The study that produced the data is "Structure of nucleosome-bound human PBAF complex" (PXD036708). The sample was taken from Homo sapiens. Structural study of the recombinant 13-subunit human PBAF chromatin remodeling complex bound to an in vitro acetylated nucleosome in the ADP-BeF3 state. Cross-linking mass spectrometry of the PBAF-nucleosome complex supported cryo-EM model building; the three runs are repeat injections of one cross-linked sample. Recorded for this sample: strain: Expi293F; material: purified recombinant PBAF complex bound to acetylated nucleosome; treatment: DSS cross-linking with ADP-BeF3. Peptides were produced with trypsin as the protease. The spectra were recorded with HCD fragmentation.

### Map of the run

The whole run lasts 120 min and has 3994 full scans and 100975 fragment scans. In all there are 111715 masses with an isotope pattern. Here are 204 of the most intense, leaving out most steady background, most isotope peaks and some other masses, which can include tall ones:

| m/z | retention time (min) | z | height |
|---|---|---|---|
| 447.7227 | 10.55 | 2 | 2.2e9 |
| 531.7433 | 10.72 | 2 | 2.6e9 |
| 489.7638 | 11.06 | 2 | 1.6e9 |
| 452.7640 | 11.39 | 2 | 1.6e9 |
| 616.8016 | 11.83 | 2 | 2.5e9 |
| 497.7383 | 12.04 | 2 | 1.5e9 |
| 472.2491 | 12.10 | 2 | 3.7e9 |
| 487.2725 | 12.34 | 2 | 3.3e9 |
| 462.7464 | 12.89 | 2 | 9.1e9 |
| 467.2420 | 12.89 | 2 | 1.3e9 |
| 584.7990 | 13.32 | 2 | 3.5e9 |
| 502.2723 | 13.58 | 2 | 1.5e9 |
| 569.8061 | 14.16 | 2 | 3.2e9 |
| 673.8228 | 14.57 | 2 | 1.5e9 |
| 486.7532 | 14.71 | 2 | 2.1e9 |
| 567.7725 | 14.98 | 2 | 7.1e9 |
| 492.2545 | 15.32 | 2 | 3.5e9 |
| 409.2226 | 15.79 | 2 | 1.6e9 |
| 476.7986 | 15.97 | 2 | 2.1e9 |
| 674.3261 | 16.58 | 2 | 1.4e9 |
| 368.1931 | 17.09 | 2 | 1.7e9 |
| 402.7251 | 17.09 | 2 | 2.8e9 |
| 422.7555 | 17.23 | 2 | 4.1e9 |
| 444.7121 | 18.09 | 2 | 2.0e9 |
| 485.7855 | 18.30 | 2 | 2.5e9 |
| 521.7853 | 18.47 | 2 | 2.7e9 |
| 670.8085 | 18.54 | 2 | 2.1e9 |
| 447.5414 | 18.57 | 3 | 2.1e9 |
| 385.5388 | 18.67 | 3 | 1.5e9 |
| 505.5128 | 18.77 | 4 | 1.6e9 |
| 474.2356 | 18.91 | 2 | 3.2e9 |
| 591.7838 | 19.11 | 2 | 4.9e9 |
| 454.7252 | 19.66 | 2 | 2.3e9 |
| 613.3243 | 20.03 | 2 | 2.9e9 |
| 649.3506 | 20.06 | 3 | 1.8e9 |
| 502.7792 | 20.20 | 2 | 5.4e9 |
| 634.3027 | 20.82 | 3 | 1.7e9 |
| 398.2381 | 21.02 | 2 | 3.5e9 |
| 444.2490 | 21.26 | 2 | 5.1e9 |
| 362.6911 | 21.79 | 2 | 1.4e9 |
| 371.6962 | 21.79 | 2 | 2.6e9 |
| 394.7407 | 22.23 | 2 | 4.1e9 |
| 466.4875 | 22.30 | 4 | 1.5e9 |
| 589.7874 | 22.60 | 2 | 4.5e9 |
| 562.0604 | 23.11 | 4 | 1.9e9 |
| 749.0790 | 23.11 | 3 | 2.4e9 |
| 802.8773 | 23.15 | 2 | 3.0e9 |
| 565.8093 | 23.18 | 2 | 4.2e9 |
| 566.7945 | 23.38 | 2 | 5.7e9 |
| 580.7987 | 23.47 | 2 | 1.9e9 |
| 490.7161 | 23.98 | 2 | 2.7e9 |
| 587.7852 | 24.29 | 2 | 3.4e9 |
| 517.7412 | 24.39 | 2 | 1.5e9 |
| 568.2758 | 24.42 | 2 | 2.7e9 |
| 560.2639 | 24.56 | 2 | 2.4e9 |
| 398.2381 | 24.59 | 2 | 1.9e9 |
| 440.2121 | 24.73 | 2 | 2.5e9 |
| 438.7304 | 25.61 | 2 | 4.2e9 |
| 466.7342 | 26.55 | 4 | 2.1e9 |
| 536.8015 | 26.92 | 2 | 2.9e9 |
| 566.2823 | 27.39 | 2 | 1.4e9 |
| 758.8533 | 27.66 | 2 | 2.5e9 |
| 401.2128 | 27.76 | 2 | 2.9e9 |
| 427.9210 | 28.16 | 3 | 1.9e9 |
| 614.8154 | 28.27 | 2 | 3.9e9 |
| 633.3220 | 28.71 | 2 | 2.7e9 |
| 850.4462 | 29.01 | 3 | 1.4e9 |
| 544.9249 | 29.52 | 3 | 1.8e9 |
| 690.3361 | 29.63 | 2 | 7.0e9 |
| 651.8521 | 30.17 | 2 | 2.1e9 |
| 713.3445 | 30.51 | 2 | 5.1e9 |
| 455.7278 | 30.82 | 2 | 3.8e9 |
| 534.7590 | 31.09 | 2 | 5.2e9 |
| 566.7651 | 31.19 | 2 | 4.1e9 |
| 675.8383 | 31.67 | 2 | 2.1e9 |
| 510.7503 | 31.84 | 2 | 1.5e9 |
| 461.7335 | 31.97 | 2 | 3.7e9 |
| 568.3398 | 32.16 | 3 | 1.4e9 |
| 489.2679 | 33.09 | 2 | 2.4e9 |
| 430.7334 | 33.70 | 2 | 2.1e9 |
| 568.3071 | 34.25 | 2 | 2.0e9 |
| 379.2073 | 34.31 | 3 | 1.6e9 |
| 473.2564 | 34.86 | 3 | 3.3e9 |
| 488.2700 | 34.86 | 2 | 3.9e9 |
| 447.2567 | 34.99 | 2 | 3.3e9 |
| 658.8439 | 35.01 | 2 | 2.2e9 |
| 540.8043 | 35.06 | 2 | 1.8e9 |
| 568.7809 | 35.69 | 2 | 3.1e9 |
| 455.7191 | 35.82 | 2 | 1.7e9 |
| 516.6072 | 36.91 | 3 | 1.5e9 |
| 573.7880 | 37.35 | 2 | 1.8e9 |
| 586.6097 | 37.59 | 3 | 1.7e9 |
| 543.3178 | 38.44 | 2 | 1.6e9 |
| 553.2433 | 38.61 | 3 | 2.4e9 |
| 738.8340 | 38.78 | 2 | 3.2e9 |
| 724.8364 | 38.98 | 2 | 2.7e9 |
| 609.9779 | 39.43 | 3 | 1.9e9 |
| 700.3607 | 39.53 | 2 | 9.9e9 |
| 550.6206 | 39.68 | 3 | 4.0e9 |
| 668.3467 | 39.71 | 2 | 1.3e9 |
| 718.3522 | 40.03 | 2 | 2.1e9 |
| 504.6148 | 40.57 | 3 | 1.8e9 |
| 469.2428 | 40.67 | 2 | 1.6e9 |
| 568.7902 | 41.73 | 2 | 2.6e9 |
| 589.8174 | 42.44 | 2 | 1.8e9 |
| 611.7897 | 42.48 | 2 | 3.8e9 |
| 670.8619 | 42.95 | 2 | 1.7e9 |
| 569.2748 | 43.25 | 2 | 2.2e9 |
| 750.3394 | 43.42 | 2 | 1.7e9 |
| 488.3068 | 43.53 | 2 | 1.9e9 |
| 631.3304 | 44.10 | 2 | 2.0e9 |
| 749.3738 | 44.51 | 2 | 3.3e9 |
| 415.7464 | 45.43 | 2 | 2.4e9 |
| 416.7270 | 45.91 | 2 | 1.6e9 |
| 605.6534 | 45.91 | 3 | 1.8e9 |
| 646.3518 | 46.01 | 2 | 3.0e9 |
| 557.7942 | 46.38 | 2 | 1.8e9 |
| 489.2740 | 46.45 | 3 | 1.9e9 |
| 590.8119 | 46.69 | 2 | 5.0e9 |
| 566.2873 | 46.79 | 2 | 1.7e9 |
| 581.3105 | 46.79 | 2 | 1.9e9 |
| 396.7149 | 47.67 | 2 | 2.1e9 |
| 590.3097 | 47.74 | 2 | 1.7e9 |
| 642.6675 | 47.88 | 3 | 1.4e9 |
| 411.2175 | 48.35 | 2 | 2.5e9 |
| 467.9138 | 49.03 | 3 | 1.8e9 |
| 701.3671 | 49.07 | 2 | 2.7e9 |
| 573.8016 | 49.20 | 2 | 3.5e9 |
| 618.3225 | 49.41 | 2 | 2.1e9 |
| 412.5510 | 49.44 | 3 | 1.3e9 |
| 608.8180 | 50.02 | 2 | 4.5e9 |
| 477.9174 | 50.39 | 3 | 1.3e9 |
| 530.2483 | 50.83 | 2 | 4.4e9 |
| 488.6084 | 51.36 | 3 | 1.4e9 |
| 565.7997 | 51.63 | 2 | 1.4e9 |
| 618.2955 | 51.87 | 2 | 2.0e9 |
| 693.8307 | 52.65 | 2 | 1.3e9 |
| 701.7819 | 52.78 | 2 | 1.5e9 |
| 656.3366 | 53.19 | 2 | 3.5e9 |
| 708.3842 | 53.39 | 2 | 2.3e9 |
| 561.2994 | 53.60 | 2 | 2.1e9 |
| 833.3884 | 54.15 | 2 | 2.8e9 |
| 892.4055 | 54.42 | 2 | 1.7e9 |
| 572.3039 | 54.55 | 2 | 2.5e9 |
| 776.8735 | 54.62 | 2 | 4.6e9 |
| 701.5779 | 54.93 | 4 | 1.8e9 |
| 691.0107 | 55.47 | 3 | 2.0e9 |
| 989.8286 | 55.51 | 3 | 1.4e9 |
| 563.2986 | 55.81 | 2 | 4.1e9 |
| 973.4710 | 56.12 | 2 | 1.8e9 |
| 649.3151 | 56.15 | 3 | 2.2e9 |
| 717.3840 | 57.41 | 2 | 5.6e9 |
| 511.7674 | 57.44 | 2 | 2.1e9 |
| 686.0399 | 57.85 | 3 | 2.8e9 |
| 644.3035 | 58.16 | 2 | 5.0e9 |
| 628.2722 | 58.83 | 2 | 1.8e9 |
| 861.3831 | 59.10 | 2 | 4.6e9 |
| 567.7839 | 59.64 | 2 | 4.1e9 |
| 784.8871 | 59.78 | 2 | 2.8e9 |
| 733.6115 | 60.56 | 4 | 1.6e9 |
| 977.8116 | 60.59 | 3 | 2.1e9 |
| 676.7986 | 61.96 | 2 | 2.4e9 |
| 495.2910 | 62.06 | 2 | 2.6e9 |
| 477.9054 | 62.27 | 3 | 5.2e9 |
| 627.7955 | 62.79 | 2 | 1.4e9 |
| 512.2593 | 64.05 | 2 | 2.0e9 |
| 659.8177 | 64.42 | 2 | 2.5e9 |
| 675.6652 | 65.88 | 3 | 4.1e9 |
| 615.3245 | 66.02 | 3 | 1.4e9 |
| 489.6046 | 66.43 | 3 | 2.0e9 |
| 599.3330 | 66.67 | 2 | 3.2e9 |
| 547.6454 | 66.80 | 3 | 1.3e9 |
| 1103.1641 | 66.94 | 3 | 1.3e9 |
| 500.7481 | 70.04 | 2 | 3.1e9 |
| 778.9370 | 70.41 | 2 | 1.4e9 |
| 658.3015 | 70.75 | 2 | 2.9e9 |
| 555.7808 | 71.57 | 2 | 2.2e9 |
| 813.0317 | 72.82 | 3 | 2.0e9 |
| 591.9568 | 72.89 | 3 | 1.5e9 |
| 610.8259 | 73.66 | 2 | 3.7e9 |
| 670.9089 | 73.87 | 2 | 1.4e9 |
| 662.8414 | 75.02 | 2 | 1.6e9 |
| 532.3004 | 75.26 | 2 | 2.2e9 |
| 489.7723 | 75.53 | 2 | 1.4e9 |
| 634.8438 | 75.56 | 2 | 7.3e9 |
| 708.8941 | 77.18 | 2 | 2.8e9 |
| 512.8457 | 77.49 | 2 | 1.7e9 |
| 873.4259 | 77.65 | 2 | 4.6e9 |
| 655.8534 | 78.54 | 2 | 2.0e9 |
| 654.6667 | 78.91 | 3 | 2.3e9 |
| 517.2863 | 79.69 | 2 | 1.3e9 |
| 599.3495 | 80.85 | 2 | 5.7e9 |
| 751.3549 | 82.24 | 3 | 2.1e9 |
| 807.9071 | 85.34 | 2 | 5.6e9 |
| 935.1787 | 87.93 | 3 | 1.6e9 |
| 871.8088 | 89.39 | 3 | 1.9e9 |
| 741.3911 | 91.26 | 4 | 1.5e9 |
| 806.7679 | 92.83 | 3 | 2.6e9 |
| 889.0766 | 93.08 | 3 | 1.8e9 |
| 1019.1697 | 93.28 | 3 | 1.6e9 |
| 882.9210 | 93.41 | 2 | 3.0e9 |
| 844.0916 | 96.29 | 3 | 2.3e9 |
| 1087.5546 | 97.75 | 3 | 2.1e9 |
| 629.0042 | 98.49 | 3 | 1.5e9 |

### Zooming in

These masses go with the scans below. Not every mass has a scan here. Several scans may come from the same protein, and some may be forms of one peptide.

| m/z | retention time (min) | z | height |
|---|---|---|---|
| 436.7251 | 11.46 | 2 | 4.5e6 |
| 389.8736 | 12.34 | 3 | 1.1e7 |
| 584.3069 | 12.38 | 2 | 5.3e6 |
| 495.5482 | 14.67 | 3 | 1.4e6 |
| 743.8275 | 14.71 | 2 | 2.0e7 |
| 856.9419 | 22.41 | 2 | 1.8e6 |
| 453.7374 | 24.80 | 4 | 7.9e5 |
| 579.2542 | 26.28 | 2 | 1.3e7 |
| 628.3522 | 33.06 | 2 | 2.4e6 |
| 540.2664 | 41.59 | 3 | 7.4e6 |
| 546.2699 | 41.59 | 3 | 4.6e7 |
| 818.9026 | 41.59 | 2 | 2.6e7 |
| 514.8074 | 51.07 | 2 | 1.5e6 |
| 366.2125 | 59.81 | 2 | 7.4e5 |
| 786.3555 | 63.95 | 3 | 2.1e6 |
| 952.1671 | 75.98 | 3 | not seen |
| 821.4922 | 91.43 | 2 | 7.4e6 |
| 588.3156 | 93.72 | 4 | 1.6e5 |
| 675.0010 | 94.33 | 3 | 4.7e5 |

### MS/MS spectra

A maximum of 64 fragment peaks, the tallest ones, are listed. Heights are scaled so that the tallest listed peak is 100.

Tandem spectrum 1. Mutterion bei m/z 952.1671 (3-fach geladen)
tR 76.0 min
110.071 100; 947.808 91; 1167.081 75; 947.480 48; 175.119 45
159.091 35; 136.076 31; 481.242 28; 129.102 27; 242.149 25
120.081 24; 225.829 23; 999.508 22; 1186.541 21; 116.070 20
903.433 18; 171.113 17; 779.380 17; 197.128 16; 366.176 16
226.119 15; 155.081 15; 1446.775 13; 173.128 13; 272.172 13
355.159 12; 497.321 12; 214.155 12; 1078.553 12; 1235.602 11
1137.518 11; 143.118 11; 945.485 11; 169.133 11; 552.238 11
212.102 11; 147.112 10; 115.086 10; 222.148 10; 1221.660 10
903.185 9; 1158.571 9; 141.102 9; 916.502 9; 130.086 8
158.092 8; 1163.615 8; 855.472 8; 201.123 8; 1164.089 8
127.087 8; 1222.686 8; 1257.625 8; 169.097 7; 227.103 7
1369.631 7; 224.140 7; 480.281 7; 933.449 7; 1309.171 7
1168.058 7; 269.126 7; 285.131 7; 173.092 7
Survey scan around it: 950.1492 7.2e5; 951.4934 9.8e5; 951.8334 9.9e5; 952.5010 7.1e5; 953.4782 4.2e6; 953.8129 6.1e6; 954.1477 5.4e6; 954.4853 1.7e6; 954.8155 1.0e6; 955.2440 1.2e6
Candidates, best first: unidentified

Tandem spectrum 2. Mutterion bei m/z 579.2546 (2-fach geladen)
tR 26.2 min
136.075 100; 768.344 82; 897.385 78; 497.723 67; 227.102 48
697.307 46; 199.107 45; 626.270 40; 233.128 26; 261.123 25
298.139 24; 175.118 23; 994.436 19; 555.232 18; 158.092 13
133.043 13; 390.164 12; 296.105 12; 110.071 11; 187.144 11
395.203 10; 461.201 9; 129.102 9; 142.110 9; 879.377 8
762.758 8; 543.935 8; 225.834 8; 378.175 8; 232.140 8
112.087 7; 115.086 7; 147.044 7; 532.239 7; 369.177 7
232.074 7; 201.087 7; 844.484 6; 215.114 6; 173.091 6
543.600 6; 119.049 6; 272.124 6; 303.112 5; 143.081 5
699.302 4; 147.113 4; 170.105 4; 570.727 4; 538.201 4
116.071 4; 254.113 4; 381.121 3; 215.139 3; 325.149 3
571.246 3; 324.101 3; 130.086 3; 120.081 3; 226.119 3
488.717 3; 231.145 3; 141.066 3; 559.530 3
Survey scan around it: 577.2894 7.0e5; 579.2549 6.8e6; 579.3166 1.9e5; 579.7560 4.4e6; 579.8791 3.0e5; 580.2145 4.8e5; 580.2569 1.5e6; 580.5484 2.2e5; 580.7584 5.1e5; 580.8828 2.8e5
Candidates, best first:
1. YPEAAAC[Carbamidomethyl]YGR (99%)
What each peak is: y1 +R 175.12, y2 +G 232.14, y3 +Y 395.20, y4 +C[Carbamidomethyl] 555.23, y5 +A 626.27, y6 +A 697.31, y7 +A 768.34, y8 +E 897.39, y9 +P 994.44, y9^2+ 497.72, b2 +YP 261.12, b3 +E 390.16, b4 +A 461.20, b5 +A 532.24, y1-NH3 158.09, y2-NH3 215.11, y3-NH3 378.18, y4-NH3 538.20, y8-H2O 879.38, y9-H2O^2+ 488.72, a2 233.13, AA-CO internal 115.09, AA internal 143.08, EA-CO internal 173.09, PE-CO internal 199.11, EA internal 201.09, PE internal 227.10, AC[Carbamidomethyl] internal 232.07, EAA-H2O internal 254.11, EAA internal 272.12, C[Carbamidomethyl]Y-CO internal 296.11, PEA internal 298.14, AAC[Carbamidomethyl] internal 303.11, C[Carbamidomethyl]Y internal 324.10, PEAA internal 369.18, C[Carbamidomethyl]YG internal 381.12, Imm-R-NH3 112.09, Imm-C(cam) 133.04, Imm-Y 136.08

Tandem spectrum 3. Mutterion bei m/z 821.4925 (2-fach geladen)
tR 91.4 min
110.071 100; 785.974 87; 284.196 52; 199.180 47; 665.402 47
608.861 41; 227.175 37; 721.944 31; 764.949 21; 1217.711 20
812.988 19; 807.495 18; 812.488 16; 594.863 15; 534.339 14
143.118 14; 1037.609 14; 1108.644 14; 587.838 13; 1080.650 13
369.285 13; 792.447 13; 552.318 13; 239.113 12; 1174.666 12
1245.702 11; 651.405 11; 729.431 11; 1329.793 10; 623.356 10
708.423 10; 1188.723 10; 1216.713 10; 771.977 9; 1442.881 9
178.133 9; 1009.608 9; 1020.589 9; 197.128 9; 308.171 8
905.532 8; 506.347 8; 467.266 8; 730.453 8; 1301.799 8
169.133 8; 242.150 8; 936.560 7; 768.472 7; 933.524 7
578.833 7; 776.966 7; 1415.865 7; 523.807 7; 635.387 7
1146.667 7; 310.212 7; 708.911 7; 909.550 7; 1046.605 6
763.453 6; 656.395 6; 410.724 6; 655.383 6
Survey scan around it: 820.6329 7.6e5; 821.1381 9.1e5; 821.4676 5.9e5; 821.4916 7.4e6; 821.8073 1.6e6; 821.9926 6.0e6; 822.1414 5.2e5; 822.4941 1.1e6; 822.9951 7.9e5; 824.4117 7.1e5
Candidates, best first: none found

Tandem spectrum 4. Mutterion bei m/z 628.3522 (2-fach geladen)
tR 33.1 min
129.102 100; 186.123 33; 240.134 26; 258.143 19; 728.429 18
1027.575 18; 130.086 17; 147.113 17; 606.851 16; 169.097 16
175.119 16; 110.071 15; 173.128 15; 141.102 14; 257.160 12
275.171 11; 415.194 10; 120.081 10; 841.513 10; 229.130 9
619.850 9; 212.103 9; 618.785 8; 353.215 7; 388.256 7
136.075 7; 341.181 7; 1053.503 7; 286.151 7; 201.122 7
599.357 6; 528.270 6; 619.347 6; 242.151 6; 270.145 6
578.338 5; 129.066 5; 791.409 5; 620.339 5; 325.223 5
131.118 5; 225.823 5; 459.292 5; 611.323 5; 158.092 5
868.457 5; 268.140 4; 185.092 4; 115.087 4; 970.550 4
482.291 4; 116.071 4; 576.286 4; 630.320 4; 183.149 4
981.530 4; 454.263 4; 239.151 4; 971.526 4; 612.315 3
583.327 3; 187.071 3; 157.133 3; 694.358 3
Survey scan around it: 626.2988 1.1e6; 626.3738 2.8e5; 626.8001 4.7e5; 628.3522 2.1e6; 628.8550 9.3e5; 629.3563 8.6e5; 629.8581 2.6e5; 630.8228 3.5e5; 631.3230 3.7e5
Candidates, best first:
1. [Carbamyl]-GKGEITPAAIQK (85%)
What each peak is: y1 +K 147.11, y2 +Q 275.17, y3 +I 388.26, y4 +A 459.29, y7 +TPA 728.43, y8 +I 841.51, y9 +E 970.55, y10 +G 1027.58, y11^2+ +K 578.34, b2 +[Carbamyl]-GK 229.13, b3 +G 286.15, b4 +E 415.19, b5 +I 528.27, b9 868.46, b10 +I 981.53, y1-H2O 129.10, y1-NH3 130.09, y2-H2O 257.16, y2-NH3 258.14, b2-NH3 212.10, b3-H2O 268.14, b6-H2O 611.32, prec-H2O^2+ 619.35, prec-NH3^2+ 619.85, PAA internal 240.13, TPA internal 270.15, TPAA internal 341.18, PAAI internal 353.22

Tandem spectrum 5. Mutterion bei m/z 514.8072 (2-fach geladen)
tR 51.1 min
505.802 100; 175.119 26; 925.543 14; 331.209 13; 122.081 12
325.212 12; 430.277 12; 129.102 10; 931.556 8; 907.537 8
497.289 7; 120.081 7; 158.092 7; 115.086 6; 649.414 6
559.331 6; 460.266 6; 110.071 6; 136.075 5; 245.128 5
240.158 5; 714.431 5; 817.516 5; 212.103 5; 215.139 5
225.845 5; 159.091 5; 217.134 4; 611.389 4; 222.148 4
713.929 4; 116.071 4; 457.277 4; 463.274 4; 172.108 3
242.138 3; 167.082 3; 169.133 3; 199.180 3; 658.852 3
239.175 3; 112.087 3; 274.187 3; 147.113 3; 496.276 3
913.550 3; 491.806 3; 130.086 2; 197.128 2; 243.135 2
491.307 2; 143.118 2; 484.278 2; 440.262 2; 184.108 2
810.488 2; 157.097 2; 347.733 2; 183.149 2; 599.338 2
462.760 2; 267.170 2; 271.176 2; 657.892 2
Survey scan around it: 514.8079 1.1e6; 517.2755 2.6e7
Candidates, best first:
1. ISGIVEVVGR (30%)
What each peak is: y1 +R 175.12, y3 +VG 331.21, y4 +V 430.28, b6 599.34, y1-NH3 158.09, y8-H2O 810.49, prec-H2O^2+ 505.80, VG-CO internal 129.10, VG internal 157.10, Imm-R-NH3 112.09

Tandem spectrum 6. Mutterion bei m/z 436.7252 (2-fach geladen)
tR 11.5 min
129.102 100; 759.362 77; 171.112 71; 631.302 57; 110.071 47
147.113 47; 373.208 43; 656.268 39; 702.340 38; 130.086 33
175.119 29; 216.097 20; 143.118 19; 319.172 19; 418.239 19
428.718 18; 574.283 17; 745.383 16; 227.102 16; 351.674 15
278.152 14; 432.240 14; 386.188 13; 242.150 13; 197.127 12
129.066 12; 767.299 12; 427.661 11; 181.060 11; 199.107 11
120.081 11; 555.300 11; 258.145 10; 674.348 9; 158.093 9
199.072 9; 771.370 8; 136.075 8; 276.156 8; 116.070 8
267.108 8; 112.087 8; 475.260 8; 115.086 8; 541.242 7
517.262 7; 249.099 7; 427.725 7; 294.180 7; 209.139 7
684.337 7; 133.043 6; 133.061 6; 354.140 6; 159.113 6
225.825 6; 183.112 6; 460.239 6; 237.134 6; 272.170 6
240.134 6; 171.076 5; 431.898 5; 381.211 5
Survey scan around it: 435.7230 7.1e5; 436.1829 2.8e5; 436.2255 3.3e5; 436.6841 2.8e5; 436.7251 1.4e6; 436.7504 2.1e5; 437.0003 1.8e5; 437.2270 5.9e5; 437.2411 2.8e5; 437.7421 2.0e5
Candidates, best first:
1. LGAGGGSPEK (99%)
What each peak is: y1 +K 147.11, y2 +E 276.16, y3 +P 373.21, y4 +S 460.24, y5 +G 517.26, y6 +G 574.28, y7 +G 631.30, y8 +A 702.34, y8^2+ 351.67, y9 +G 759.36, b2 +LG 171.11, b3 +A 242.15, y1-H2O 129.10, y1-NH3 130.09, y2-H2O 258.15, y8-H2O 684.34, a2 143.12, prec-H2O^2+ 427.73, GA internal 129.07, PE-CO internal 199.11, PE internal 227.10

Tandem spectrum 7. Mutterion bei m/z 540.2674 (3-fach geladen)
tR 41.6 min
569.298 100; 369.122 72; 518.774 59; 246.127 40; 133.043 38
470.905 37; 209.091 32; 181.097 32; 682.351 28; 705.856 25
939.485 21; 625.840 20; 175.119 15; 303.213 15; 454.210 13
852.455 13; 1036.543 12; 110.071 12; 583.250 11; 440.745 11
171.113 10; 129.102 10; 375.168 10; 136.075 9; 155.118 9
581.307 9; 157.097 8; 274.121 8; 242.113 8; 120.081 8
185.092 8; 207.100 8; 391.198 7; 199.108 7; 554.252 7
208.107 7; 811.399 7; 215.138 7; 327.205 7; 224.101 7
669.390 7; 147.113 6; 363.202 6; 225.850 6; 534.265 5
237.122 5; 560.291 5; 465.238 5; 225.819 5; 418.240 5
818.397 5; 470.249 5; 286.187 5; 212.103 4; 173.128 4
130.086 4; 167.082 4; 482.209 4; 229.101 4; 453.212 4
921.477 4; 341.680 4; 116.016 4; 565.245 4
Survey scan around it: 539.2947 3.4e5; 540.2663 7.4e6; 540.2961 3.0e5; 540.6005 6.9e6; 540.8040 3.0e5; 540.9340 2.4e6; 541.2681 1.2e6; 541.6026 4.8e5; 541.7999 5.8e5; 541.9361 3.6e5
Candidates, best first:
1. [Glu->pyro-Glu]-EPC[Carbamidomethyl]ITPSGITYDRK (75%)
What each peak is: y1 +K 147.11, y2 +R 303.21, y3 +D 418.24, y4 +Y 581.31, y5 +T 682.35, y5^2+ 341.68, y7 +GI 852.46, y8 +S 939.49, y8^2+ 470.25, y9 +P 1036.54, y9^2+ 518.77, y10^2+ +T 569.30, y11^2+ +I 625.84, y12^2+ +C[Carbamidomethyl] 705.86, y12^3+ 470.91, b2 +[Glu->pyro-Glu]-EP 209.09, b3 +C[Carbamidomethyl] 369.12, b4 +I 482.21, b5 +T 583.25, y1-H2O 129.10, y1-NH3 130.09, y2-NH3 286.19, y8-H2O 921.48, y10-H2O^2+ 560.29, b5-H2O 565.25, a2 181.10, a4 454.21, prec-H2O^3+ 534.27, PS-CO internal 157.10, PS-H2O internal 167.08, GI internal 171.11, PS internal 185.09, TP internal 199.11, IT internal 215.14, PSG-H2O internal 224.10, PSG internal 242.11, C[Carbamidomethyl]I-CO internal 246.13, C[Carbamidomethyl]I internal 274.12, C[Carbamidomethyl]IT internal 375.17, Imm-C(cam) 133.04, Imm-Y 136.08

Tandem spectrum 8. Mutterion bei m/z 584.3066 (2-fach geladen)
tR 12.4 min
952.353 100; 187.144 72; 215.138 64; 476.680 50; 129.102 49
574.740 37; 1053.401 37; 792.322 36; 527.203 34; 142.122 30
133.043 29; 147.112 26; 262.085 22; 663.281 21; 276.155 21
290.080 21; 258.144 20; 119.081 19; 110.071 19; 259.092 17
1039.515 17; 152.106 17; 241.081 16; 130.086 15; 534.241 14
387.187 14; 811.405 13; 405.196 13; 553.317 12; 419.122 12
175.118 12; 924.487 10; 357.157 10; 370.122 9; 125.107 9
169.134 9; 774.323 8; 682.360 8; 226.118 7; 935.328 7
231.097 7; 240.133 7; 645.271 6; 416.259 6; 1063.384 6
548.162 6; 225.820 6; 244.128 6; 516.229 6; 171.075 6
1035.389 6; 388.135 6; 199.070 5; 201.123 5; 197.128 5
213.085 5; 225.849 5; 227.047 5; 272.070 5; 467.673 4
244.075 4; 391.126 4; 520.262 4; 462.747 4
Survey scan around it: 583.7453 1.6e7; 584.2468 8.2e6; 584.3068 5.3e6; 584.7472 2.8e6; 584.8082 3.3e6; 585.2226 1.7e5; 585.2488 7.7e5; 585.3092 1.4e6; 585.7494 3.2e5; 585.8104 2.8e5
Candidates, best first:
1. KDIEEHLQR (90%)
What each peak is: y1 +R 175.12, y3 +LQ 416.26, y4 +H 553.32, y5 +E 682.36, y6 +E 811.41, y7 +I 924.49, y7^2+ 462.75, y8 +D 1039.52, y8^2+ 520.26, b2 +KD 244.13, b2-H2O 226.12, Imm-H 110.07
Likely co-fragmented peptide: LTC[Carbamidomethyl]EEEEEK (2+, m/z 583.74): y1 147.11, b2 215.14, y2 276.16, y3 405.20, y4 534.24, y5 663.28, y6 792.32, y7 952.35, y8 1053.40

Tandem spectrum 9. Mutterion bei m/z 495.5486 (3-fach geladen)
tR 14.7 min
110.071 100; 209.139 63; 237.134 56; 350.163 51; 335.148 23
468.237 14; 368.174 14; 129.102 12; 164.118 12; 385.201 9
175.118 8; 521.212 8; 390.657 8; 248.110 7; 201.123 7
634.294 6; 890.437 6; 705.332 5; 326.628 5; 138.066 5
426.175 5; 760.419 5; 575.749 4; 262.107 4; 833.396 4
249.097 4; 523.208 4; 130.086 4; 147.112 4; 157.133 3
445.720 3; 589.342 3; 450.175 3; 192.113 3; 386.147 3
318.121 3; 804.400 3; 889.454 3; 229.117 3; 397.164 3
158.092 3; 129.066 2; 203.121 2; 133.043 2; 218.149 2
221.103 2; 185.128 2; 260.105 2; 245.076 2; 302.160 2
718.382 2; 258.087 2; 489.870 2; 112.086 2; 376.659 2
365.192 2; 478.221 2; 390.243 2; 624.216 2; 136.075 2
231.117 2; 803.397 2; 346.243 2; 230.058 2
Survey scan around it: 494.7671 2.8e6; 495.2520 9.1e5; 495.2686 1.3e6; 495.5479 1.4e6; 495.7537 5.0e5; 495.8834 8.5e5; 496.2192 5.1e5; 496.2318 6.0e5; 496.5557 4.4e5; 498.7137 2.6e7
Candidates, best first:
1. M[Oxidation]QQHE[Dehydrated]QALADC[Carbamidomethyl]R (25%)
What each peak is: y1 +R 175.12, y2 +C[Carbamidomethyl] 335.15, y3 +D 450.18, y4 +A 521.21, y5 +L 634.29, y6 +A 705.33, y7 +Q 833.40, b5^2+ 326.63, b6^2+ +Q 390.66, b7^2+ +A 426.18, b10^2+ +LAD 575.75, y1-NH3 158.09, y2-NH3 318.12, b2-H2O 258.09, b3-H2O 386.15, b4-H2O 523.21, b4-H2O^2+ 262.11, prec-NH3^3+ 489.87, Imm-H 110.07, Imm-R-NH3 112.09, Imm-C(cam) 133.04

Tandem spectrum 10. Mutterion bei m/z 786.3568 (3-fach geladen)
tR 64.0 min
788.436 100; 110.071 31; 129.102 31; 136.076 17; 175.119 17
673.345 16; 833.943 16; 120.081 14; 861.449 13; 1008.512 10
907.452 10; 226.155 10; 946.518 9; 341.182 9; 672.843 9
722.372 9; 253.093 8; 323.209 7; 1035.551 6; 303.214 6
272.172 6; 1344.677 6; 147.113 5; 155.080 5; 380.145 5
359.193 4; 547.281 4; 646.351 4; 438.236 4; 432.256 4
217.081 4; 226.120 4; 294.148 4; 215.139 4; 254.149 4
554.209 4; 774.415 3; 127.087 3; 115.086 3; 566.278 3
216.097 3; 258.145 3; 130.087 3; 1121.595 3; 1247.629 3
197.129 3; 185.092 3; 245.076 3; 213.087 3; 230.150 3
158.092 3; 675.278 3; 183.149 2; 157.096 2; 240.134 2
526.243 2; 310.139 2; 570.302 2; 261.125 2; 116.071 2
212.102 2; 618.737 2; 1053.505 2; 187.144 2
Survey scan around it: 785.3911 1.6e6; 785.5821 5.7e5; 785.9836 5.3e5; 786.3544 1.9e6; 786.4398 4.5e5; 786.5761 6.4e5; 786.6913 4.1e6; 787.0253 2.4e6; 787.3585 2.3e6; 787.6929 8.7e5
Candidates, best first:
1. HDKYMADMDELFSQVDEKR (99%)
What each peak is: y1 +R 175.12, y2 +K 303.21, y3 +E 432.26, y4 +D 547.28, y5 +V 646.35, y6 +Q 774.42, y7 +S 861.45, y8 +F 1008.51, y9 +L 1121.60, b2 +HD 253.09, b9^2+ 554.21, b10^2+ +E 618.74, b11^2+ +L 675.28, y1-NH3 158.09, b4-H2O 526.24, Imm-H 110.07, Imm-F 120.08, Imm-Y 136.08

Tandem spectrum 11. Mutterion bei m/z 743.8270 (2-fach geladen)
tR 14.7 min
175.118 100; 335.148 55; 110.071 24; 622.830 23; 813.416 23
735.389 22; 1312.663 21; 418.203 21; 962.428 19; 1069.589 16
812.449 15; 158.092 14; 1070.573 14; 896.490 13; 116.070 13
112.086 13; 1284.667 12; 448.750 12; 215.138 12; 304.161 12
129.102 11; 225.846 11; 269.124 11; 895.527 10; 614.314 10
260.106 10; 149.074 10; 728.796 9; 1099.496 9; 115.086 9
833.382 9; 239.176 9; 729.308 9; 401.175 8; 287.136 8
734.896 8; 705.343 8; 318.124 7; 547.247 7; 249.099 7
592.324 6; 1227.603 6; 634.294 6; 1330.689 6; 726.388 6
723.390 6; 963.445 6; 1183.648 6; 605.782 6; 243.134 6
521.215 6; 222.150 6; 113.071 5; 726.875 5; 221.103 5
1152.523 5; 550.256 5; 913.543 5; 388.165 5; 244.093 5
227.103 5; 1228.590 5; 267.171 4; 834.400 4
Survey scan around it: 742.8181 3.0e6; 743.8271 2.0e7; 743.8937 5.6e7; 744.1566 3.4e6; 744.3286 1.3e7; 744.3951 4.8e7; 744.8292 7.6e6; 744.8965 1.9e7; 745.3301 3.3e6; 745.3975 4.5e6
Candidates, best first:
1. MQQHEQALADC[Carbamidomethyl]R (99%)
What each peak is: y1 +R 175.12, y2 +C[Carbamidomethyl] 335.15, y4 +AD 521.22, y5 +L 634.29, y6 +A 705.34, y7 +Q 833.38, y8 +E 962.43, y9 +H 1099.50, y9^2+ 550.26, b2 +MQ 260.11, b3 +Q 388.17, b10 1152.52, y1-NH3 158.09, y2-NH3 318.12, Imm-H 110.07, Imm-R-NH3 112.09

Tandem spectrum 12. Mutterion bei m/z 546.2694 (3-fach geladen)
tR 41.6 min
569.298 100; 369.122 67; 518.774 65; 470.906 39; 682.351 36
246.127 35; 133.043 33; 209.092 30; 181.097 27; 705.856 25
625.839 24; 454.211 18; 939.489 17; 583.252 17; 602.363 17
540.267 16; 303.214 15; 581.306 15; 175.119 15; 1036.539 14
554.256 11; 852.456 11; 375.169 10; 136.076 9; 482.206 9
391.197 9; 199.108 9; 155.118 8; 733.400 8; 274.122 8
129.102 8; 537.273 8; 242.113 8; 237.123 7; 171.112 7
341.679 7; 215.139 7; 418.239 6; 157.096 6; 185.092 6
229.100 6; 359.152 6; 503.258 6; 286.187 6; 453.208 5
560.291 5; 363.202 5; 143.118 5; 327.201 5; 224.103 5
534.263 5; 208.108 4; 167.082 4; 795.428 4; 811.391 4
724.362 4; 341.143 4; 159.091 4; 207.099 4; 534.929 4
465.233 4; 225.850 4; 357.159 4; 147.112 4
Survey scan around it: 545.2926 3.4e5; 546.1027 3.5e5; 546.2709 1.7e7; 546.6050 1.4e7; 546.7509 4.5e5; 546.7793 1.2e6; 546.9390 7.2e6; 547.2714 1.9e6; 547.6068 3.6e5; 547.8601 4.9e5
Candidates, best first:
1. EPC[Carbamidomethyl]ITPSGITYDRK (99%)
What each peak is: y1 +K 147.11, y2 +R 303.21, y3 +D 418.24, y4 +Y 581.31, y5 +T 682.35, y5^2+ 341.68, y6 +I 795.43, y7 +G 852.46, y8 +S 939.49, y9 +P 1036.54, y9^2+ 518.77, y10^2+ +T 569.30, y11^2+ +I 625.84, y12^2+ +C[Carbamidomethyl] 705.86, y12^3+ 470.91, y13^3+ +P 503.26, y1-H2O 129.10, y2-NH3 286.19, y10-H2O^2+ 560.29, b2-H2O 209.09, b3-H2O 369.12, b4-H2O 482.21, b5-H2O 583.25, a2 199.11, prec-H2O^3+ 540.27, GI-CO internal 143.12, PS-CO internal 157.10, PS-H2O internal 167.08, GI internal 171.11, PS internal 185.09, IT internal 215.14, PSG-H2O internal 224.10, PSG internal 242.11, C[Carbamidomethyl]I-CO internal 246.13, C[Carbamidomethyl]I internal 274.12, C[Carbamidomethyl]IT-H2O internal 357.16, C[Carbamidomethyl]IT internal 375.17, Imm-C(cam) 133.04, Imm-Y 136.08

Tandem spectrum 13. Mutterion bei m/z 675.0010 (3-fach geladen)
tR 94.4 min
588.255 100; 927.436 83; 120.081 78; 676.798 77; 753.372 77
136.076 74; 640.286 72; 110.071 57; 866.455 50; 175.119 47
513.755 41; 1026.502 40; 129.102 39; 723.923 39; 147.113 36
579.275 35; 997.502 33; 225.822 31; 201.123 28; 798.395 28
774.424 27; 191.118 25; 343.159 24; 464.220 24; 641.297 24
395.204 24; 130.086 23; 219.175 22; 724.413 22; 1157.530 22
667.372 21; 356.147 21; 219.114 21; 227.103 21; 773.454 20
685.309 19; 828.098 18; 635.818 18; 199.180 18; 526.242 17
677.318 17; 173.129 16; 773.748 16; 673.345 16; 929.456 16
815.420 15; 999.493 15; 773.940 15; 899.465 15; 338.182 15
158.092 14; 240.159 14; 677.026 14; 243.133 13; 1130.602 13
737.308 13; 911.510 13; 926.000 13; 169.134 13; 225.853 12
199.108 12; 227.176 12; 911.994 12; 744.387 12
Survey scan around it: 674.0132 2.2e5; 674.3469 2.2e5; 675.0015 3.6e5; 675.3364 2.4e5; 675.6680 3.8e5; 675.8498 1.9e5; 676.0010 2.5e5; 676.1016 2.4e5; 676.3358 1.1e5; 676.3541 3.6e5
Candidates, best first:
1. RMNADPLEVMLLNMGYR (99%)
What each peak is: y1 +R 175.12, y2 +Y 338.18, y3 +G 395.20, y4 +M 526.24, y5 +N 640.29, y6 +L 753.37, y7 +L 866.46, y8 +M 997.50, b5 588.26, b6 +P 685.31, b6^2+ 343.16, b7 +L 798.40, b8 +E 927.44, b8^2+ 464.22, b9 +V 1026.50, b9^2+ 513.76, b10 +M 1157.53, b10^2+ 579.28, b11^2+ +L 635.82, y1-NH3 158.09, LL-CO internal 199.18, LL internal 227.18, LE internal 243.13, Imm-Y 136.08

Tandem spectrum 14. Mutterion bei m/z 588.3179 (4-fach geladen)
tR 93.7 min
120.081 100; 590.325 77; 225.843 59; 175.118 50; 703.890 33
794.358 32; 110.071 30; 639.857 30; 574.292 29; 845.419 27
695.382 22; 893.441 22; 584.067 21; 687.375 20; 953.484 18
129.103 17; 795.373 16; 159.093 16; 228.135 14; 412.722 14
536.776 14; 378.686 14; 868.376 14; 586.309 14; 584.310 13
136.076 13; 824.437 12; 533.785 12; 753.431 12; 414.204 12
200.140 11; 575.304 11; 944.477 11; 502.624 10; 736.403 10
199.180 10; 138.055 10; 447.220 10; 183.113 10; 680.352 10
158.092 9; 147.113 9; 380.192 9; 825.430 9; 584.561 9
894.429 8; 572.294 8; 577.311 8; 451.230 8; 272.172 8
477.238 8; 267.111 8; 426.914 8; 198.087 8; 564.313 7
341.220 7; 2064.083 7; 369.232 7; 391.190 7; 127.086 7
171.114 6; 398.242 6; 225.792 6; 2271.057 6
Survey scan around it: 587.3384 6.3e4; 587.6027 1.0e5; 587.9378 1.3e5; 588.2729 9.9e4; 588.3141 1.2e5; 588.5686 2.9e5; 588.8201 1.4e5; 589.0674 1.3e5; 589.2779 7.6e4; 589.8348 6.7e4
Candidates, best first:
1. KFDVNT[Dehydrated]SAVQVLIEHIGNLDR (40%)
2. KFDVNTS[Dehydrated]AVQVLIEHIGNLDR (35%)
3. KFD[Dehydrated]VNTSAVQVLIEHIGNLDR (15%)
These differ only in where the modification sits.
What each peak is, assuming the first: y1 +R 175.12, y5 574.29, y6 +I 687.38, y7 +H 824.44, y7^2+ 412.72, y8 +E 953.48, y8^2+ 477.24, y9^2+ +I 533.79, y10^2+ +L 590.33, y11^2+ +V 639.86, y11^3+ 426.91, y12^2+ +Q 703.89, y13^2+ +V 753.43, y13^3+ 502.62, b3 +KFD 391.19, b8 845.42, b9 +V 944.48, b10^2+ +Q 536.78, b11^2+ +V 586.31, y1-NH3 158.09, y12-NH3^2+ 695.38, b7-H2O^2+ 378.69, b8-H2O^2+ 414.20, b11-H2O^2+ 577.31, prec-NH3^4+ 584.07, AV internal 171.11, NT[Dehydrated] internal 198.09, VQ-CO internal 200.14, VQ internal 228.14, EH internal 267.11, QVL internal 341.22, IEH internal 380.19, AVQV internal 398.24, Imm-H 110.07, Imm-F 120.08

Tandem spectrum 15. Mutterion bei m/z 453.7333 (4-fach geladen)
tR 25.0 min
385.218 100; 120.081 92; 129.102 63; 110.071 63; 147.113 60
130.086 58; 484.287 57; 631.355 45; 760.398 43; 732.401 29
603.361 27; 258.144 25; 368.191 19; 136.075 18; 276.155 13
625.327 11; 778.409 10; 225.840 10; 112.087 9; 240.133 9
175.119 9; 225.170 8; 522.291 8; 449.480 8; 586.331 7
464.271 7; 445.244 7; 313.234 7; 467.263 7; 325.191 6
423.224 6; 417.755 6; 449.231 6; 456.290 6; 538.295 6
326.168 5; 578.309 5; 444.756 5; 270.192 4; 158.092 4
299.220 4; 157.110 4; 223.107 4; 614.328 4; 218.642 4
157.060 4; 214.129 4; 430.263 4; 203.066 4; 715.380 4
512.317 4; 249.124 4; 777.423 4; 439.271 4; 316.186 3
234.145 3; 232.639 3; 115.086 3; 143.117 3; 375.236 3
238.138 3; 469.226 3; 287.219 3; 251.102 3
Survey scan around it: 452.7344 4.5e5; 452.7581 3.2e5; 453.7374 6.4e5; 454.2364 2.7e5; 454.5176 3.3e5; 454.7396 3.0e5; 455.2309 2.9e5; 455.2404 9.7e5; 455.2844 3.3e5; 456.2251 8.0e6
Candidates, best first:
1. RIH[Carbamidomethyl]QESELHSYLSR (30%)
2. [Carbamidomethyl]-RIHQESELHSYLSR (5%)
These differ only in where the modification sits.
What each peak is, assuming the first: y1 +R 175.12, y3 +LS 375.24, y4 +Y 538.30, y5 +S 625.33, b2 +RI 270.19, b3 +H[Carbamidomethyl] 464.27, b3^2+ 232.64, b7^2+ 469.23, y1-NH3 158.09, prec-H2O^4+ 449.23, prec-NH3^4+ 449.48, Imm-H 110.07, Imm-R-NH3 112.09, Imm-Y 136.08

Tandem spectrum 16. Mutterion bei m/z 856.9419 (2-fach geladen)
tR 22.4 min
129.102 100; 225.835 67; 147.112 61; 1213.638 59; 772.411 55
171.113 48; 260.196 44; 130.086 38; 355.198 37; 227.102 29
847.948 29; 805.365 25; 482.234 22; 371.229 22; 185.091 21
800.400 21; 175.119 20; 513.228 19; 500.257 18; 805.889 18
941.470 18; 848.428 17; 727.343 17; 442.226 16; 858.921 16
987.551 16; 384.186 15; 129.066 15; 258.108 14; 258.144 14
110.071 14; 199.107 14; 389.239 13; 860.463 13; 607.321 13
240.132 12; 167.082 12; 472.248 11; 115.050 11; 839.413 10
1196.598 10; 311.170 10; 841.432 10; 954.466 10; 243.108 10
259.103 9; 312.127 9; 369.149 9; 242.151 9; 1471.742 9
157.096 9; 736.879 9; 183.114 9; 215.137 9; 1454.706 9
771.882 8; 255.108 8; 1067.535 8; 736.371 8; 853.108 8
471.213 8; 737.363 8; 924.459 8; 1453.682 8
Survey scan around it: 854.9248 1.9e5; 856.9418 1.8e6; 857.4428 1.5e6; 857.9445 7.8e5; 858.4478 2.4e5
Against scan 6, this peptide measures about 840.43 Da heavier. Shared peaks include scan 6's b2, b3 and y1. Moved by the same mass, divided by the ion's charge: that scan's y3 to 1213.64 (y11 here), y7 to 1471.74 (y15 here), y8^2+ to 771.88 (y16^2+ here).
Candidates, best first:
1. LGAGGGSPEKSPSAQELK (99%)
What each peak is: y1 +K 147.11, y2 +L 260.20, y3 +E 389.24, y7 772.41, y9 +KS 987.55, y11 +PE 1213.64, y11^2+ 607.32, y15 1471.74, y15^2+ 736.37, y16^2+ +A 771.88, y17^2+ +G 800.40, b2 +LG 171.11, b3 +A 242.15, b11 941.47, b14 +PSA 1196.60, b16 +QE 1453.68, b16^2+ 727.34, y1-H2O 129.10, y1-NH3 130.09, y3-H2O 371.23, y8-H2O 841.43, y15-NH3 1454.71, b7-H2O 482.23, b11-NH3 924.46, prec-H2O^2+ 847.95, prec-NH3^2+ 848.43, GG internal 115.05, GA internal 129.07, SP-CO internal 157.10, SP-H2O internal 167.08, SP internal 185.09, PE-CO internal 199.11, PE internal 227.10, EK-H2O internal 240.13, GAGG internal 243.11, QE internal 258.11, EK internal 258.14, GGGS internal 259.10, PEK internal 355.20, PSAQ internal 384.19, SPEK internal 442.23, PSAQE internal 513.23, y15^2+ iso1 736.88

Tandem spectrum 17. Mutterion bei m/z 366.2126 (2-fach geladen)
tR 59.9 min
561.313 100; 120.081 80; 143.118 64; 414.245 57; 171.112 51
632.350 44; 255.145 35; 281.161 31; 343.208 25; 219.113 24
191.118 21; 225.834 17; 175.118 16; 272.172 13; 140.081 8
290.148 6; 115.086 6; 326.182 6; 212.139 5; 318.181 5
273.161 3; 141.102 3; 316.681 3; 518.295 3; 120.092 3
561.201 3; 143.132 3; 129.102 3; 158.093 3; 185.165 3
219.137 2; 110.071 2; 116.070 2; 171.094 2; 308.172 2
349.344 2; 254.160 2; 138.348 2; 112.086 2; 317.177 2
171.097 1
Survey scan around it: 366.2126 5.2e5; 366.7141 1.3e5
Candidates, best first:
1. VAFAAPR (99%)
What each peak is: y1 +R 175.12, y2 +P 272.17, y3 +A 343.21, y4 +A 414.25, y5 +F 561.31, y5^2+ 281.16, y6 +A 632.35, y6^2+ 316.68, b2 +VA 171.11, b3 +F 318.18, y1-NH3 158.09, y2-H2O 254.16, y2-NH3 255.15, y3-NH3 326.18, a2 143.12, AF-CO internal 191.12, AF internal 219.11, AFA internal 290.15, Imm-R-NH3 112.09, Imm-F 120.08

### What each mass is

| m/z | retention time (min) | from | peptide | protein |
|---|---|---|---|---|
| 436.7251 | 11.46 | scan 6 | LGAGGGSPEK | STUB1 |
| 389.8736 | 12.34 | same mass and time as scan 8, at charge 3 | KDIEEHLQR | STUB1 |
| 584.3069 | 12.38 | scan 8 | KDIEEHLQR | STUB1 |
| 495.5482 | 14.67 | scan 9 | M[Oxidation]QQHE[Dehydrated]QALADC[Carbamidomethyl]R (only a guess) | STUB1, if the peptide is right |
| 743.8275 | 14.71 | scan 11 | MQQHEQALADC[Carbamidomethyl]R | STUB1 |
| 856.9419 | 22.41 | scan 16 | LGAGGGSPEKSPSAQELK | STUB1 |
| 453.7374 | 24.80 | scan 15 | RIH[Carbamidomethyl]QESELHSYLSR (only a guess) | STUB1, if the peptide is right |
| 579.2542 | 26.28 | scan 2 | YPEAAAC[Carbamidomethyl]YGR | STUB1 |
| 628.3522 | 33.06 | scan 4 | [Carbamyl]-GKGEITPAAIQK | SS18 |
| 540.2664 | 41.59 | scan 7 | [Glu->pyro-Glu]-EPC[Carbamidomethyl]ITPSGITYDRK (uncertain) | STUB1, if the peptide is right |
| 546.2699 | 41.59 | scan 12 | EPC[Carbamidomethyl]ITPSGITYDRK | STUB1 |
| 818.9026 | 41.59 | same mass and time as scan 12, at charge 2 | EPC[Carbamidomethyl]ITPSGITYDRK | STUB1 |
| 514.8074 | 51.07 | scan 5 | ISGIVEVVGR (only a guess) | RPA3, if the peptide is right |
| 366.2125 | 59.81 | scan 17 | VAFAAPR | SS18 |
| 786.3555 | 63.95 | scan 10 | HDKYMADMDELFSQVDEKR | STUB1 |
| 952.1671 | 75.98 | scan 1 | unknown | - |
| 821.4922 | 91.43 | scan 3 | unknown | - |
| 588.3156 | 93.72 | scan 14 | KFDVNT[Dehydrated]SAVQVLIEHIGNLDR (site uncertain) | CLTC |
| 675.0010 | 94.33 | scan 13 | RMNADPLEVMLLNMGYR | WDTC1 |

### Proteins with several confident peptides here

- Scans 2, 6, 8, 10, 11, 12 and 16: 7 peptides of E3 ubiquitin-protein ligase CHIP (STUB1, Q9UNE7). These scans cover residues 13-30, 42-51, 73-84, 204-222 and 242-263 of its 303 residues. Scans 7, 9 and 15 may belong here too.
- Scans 4 and 17: 2 peptides of Protein SSXT (SS18, Q15532). These scans cover residues 3-9 and 12-23 of its 418 residues.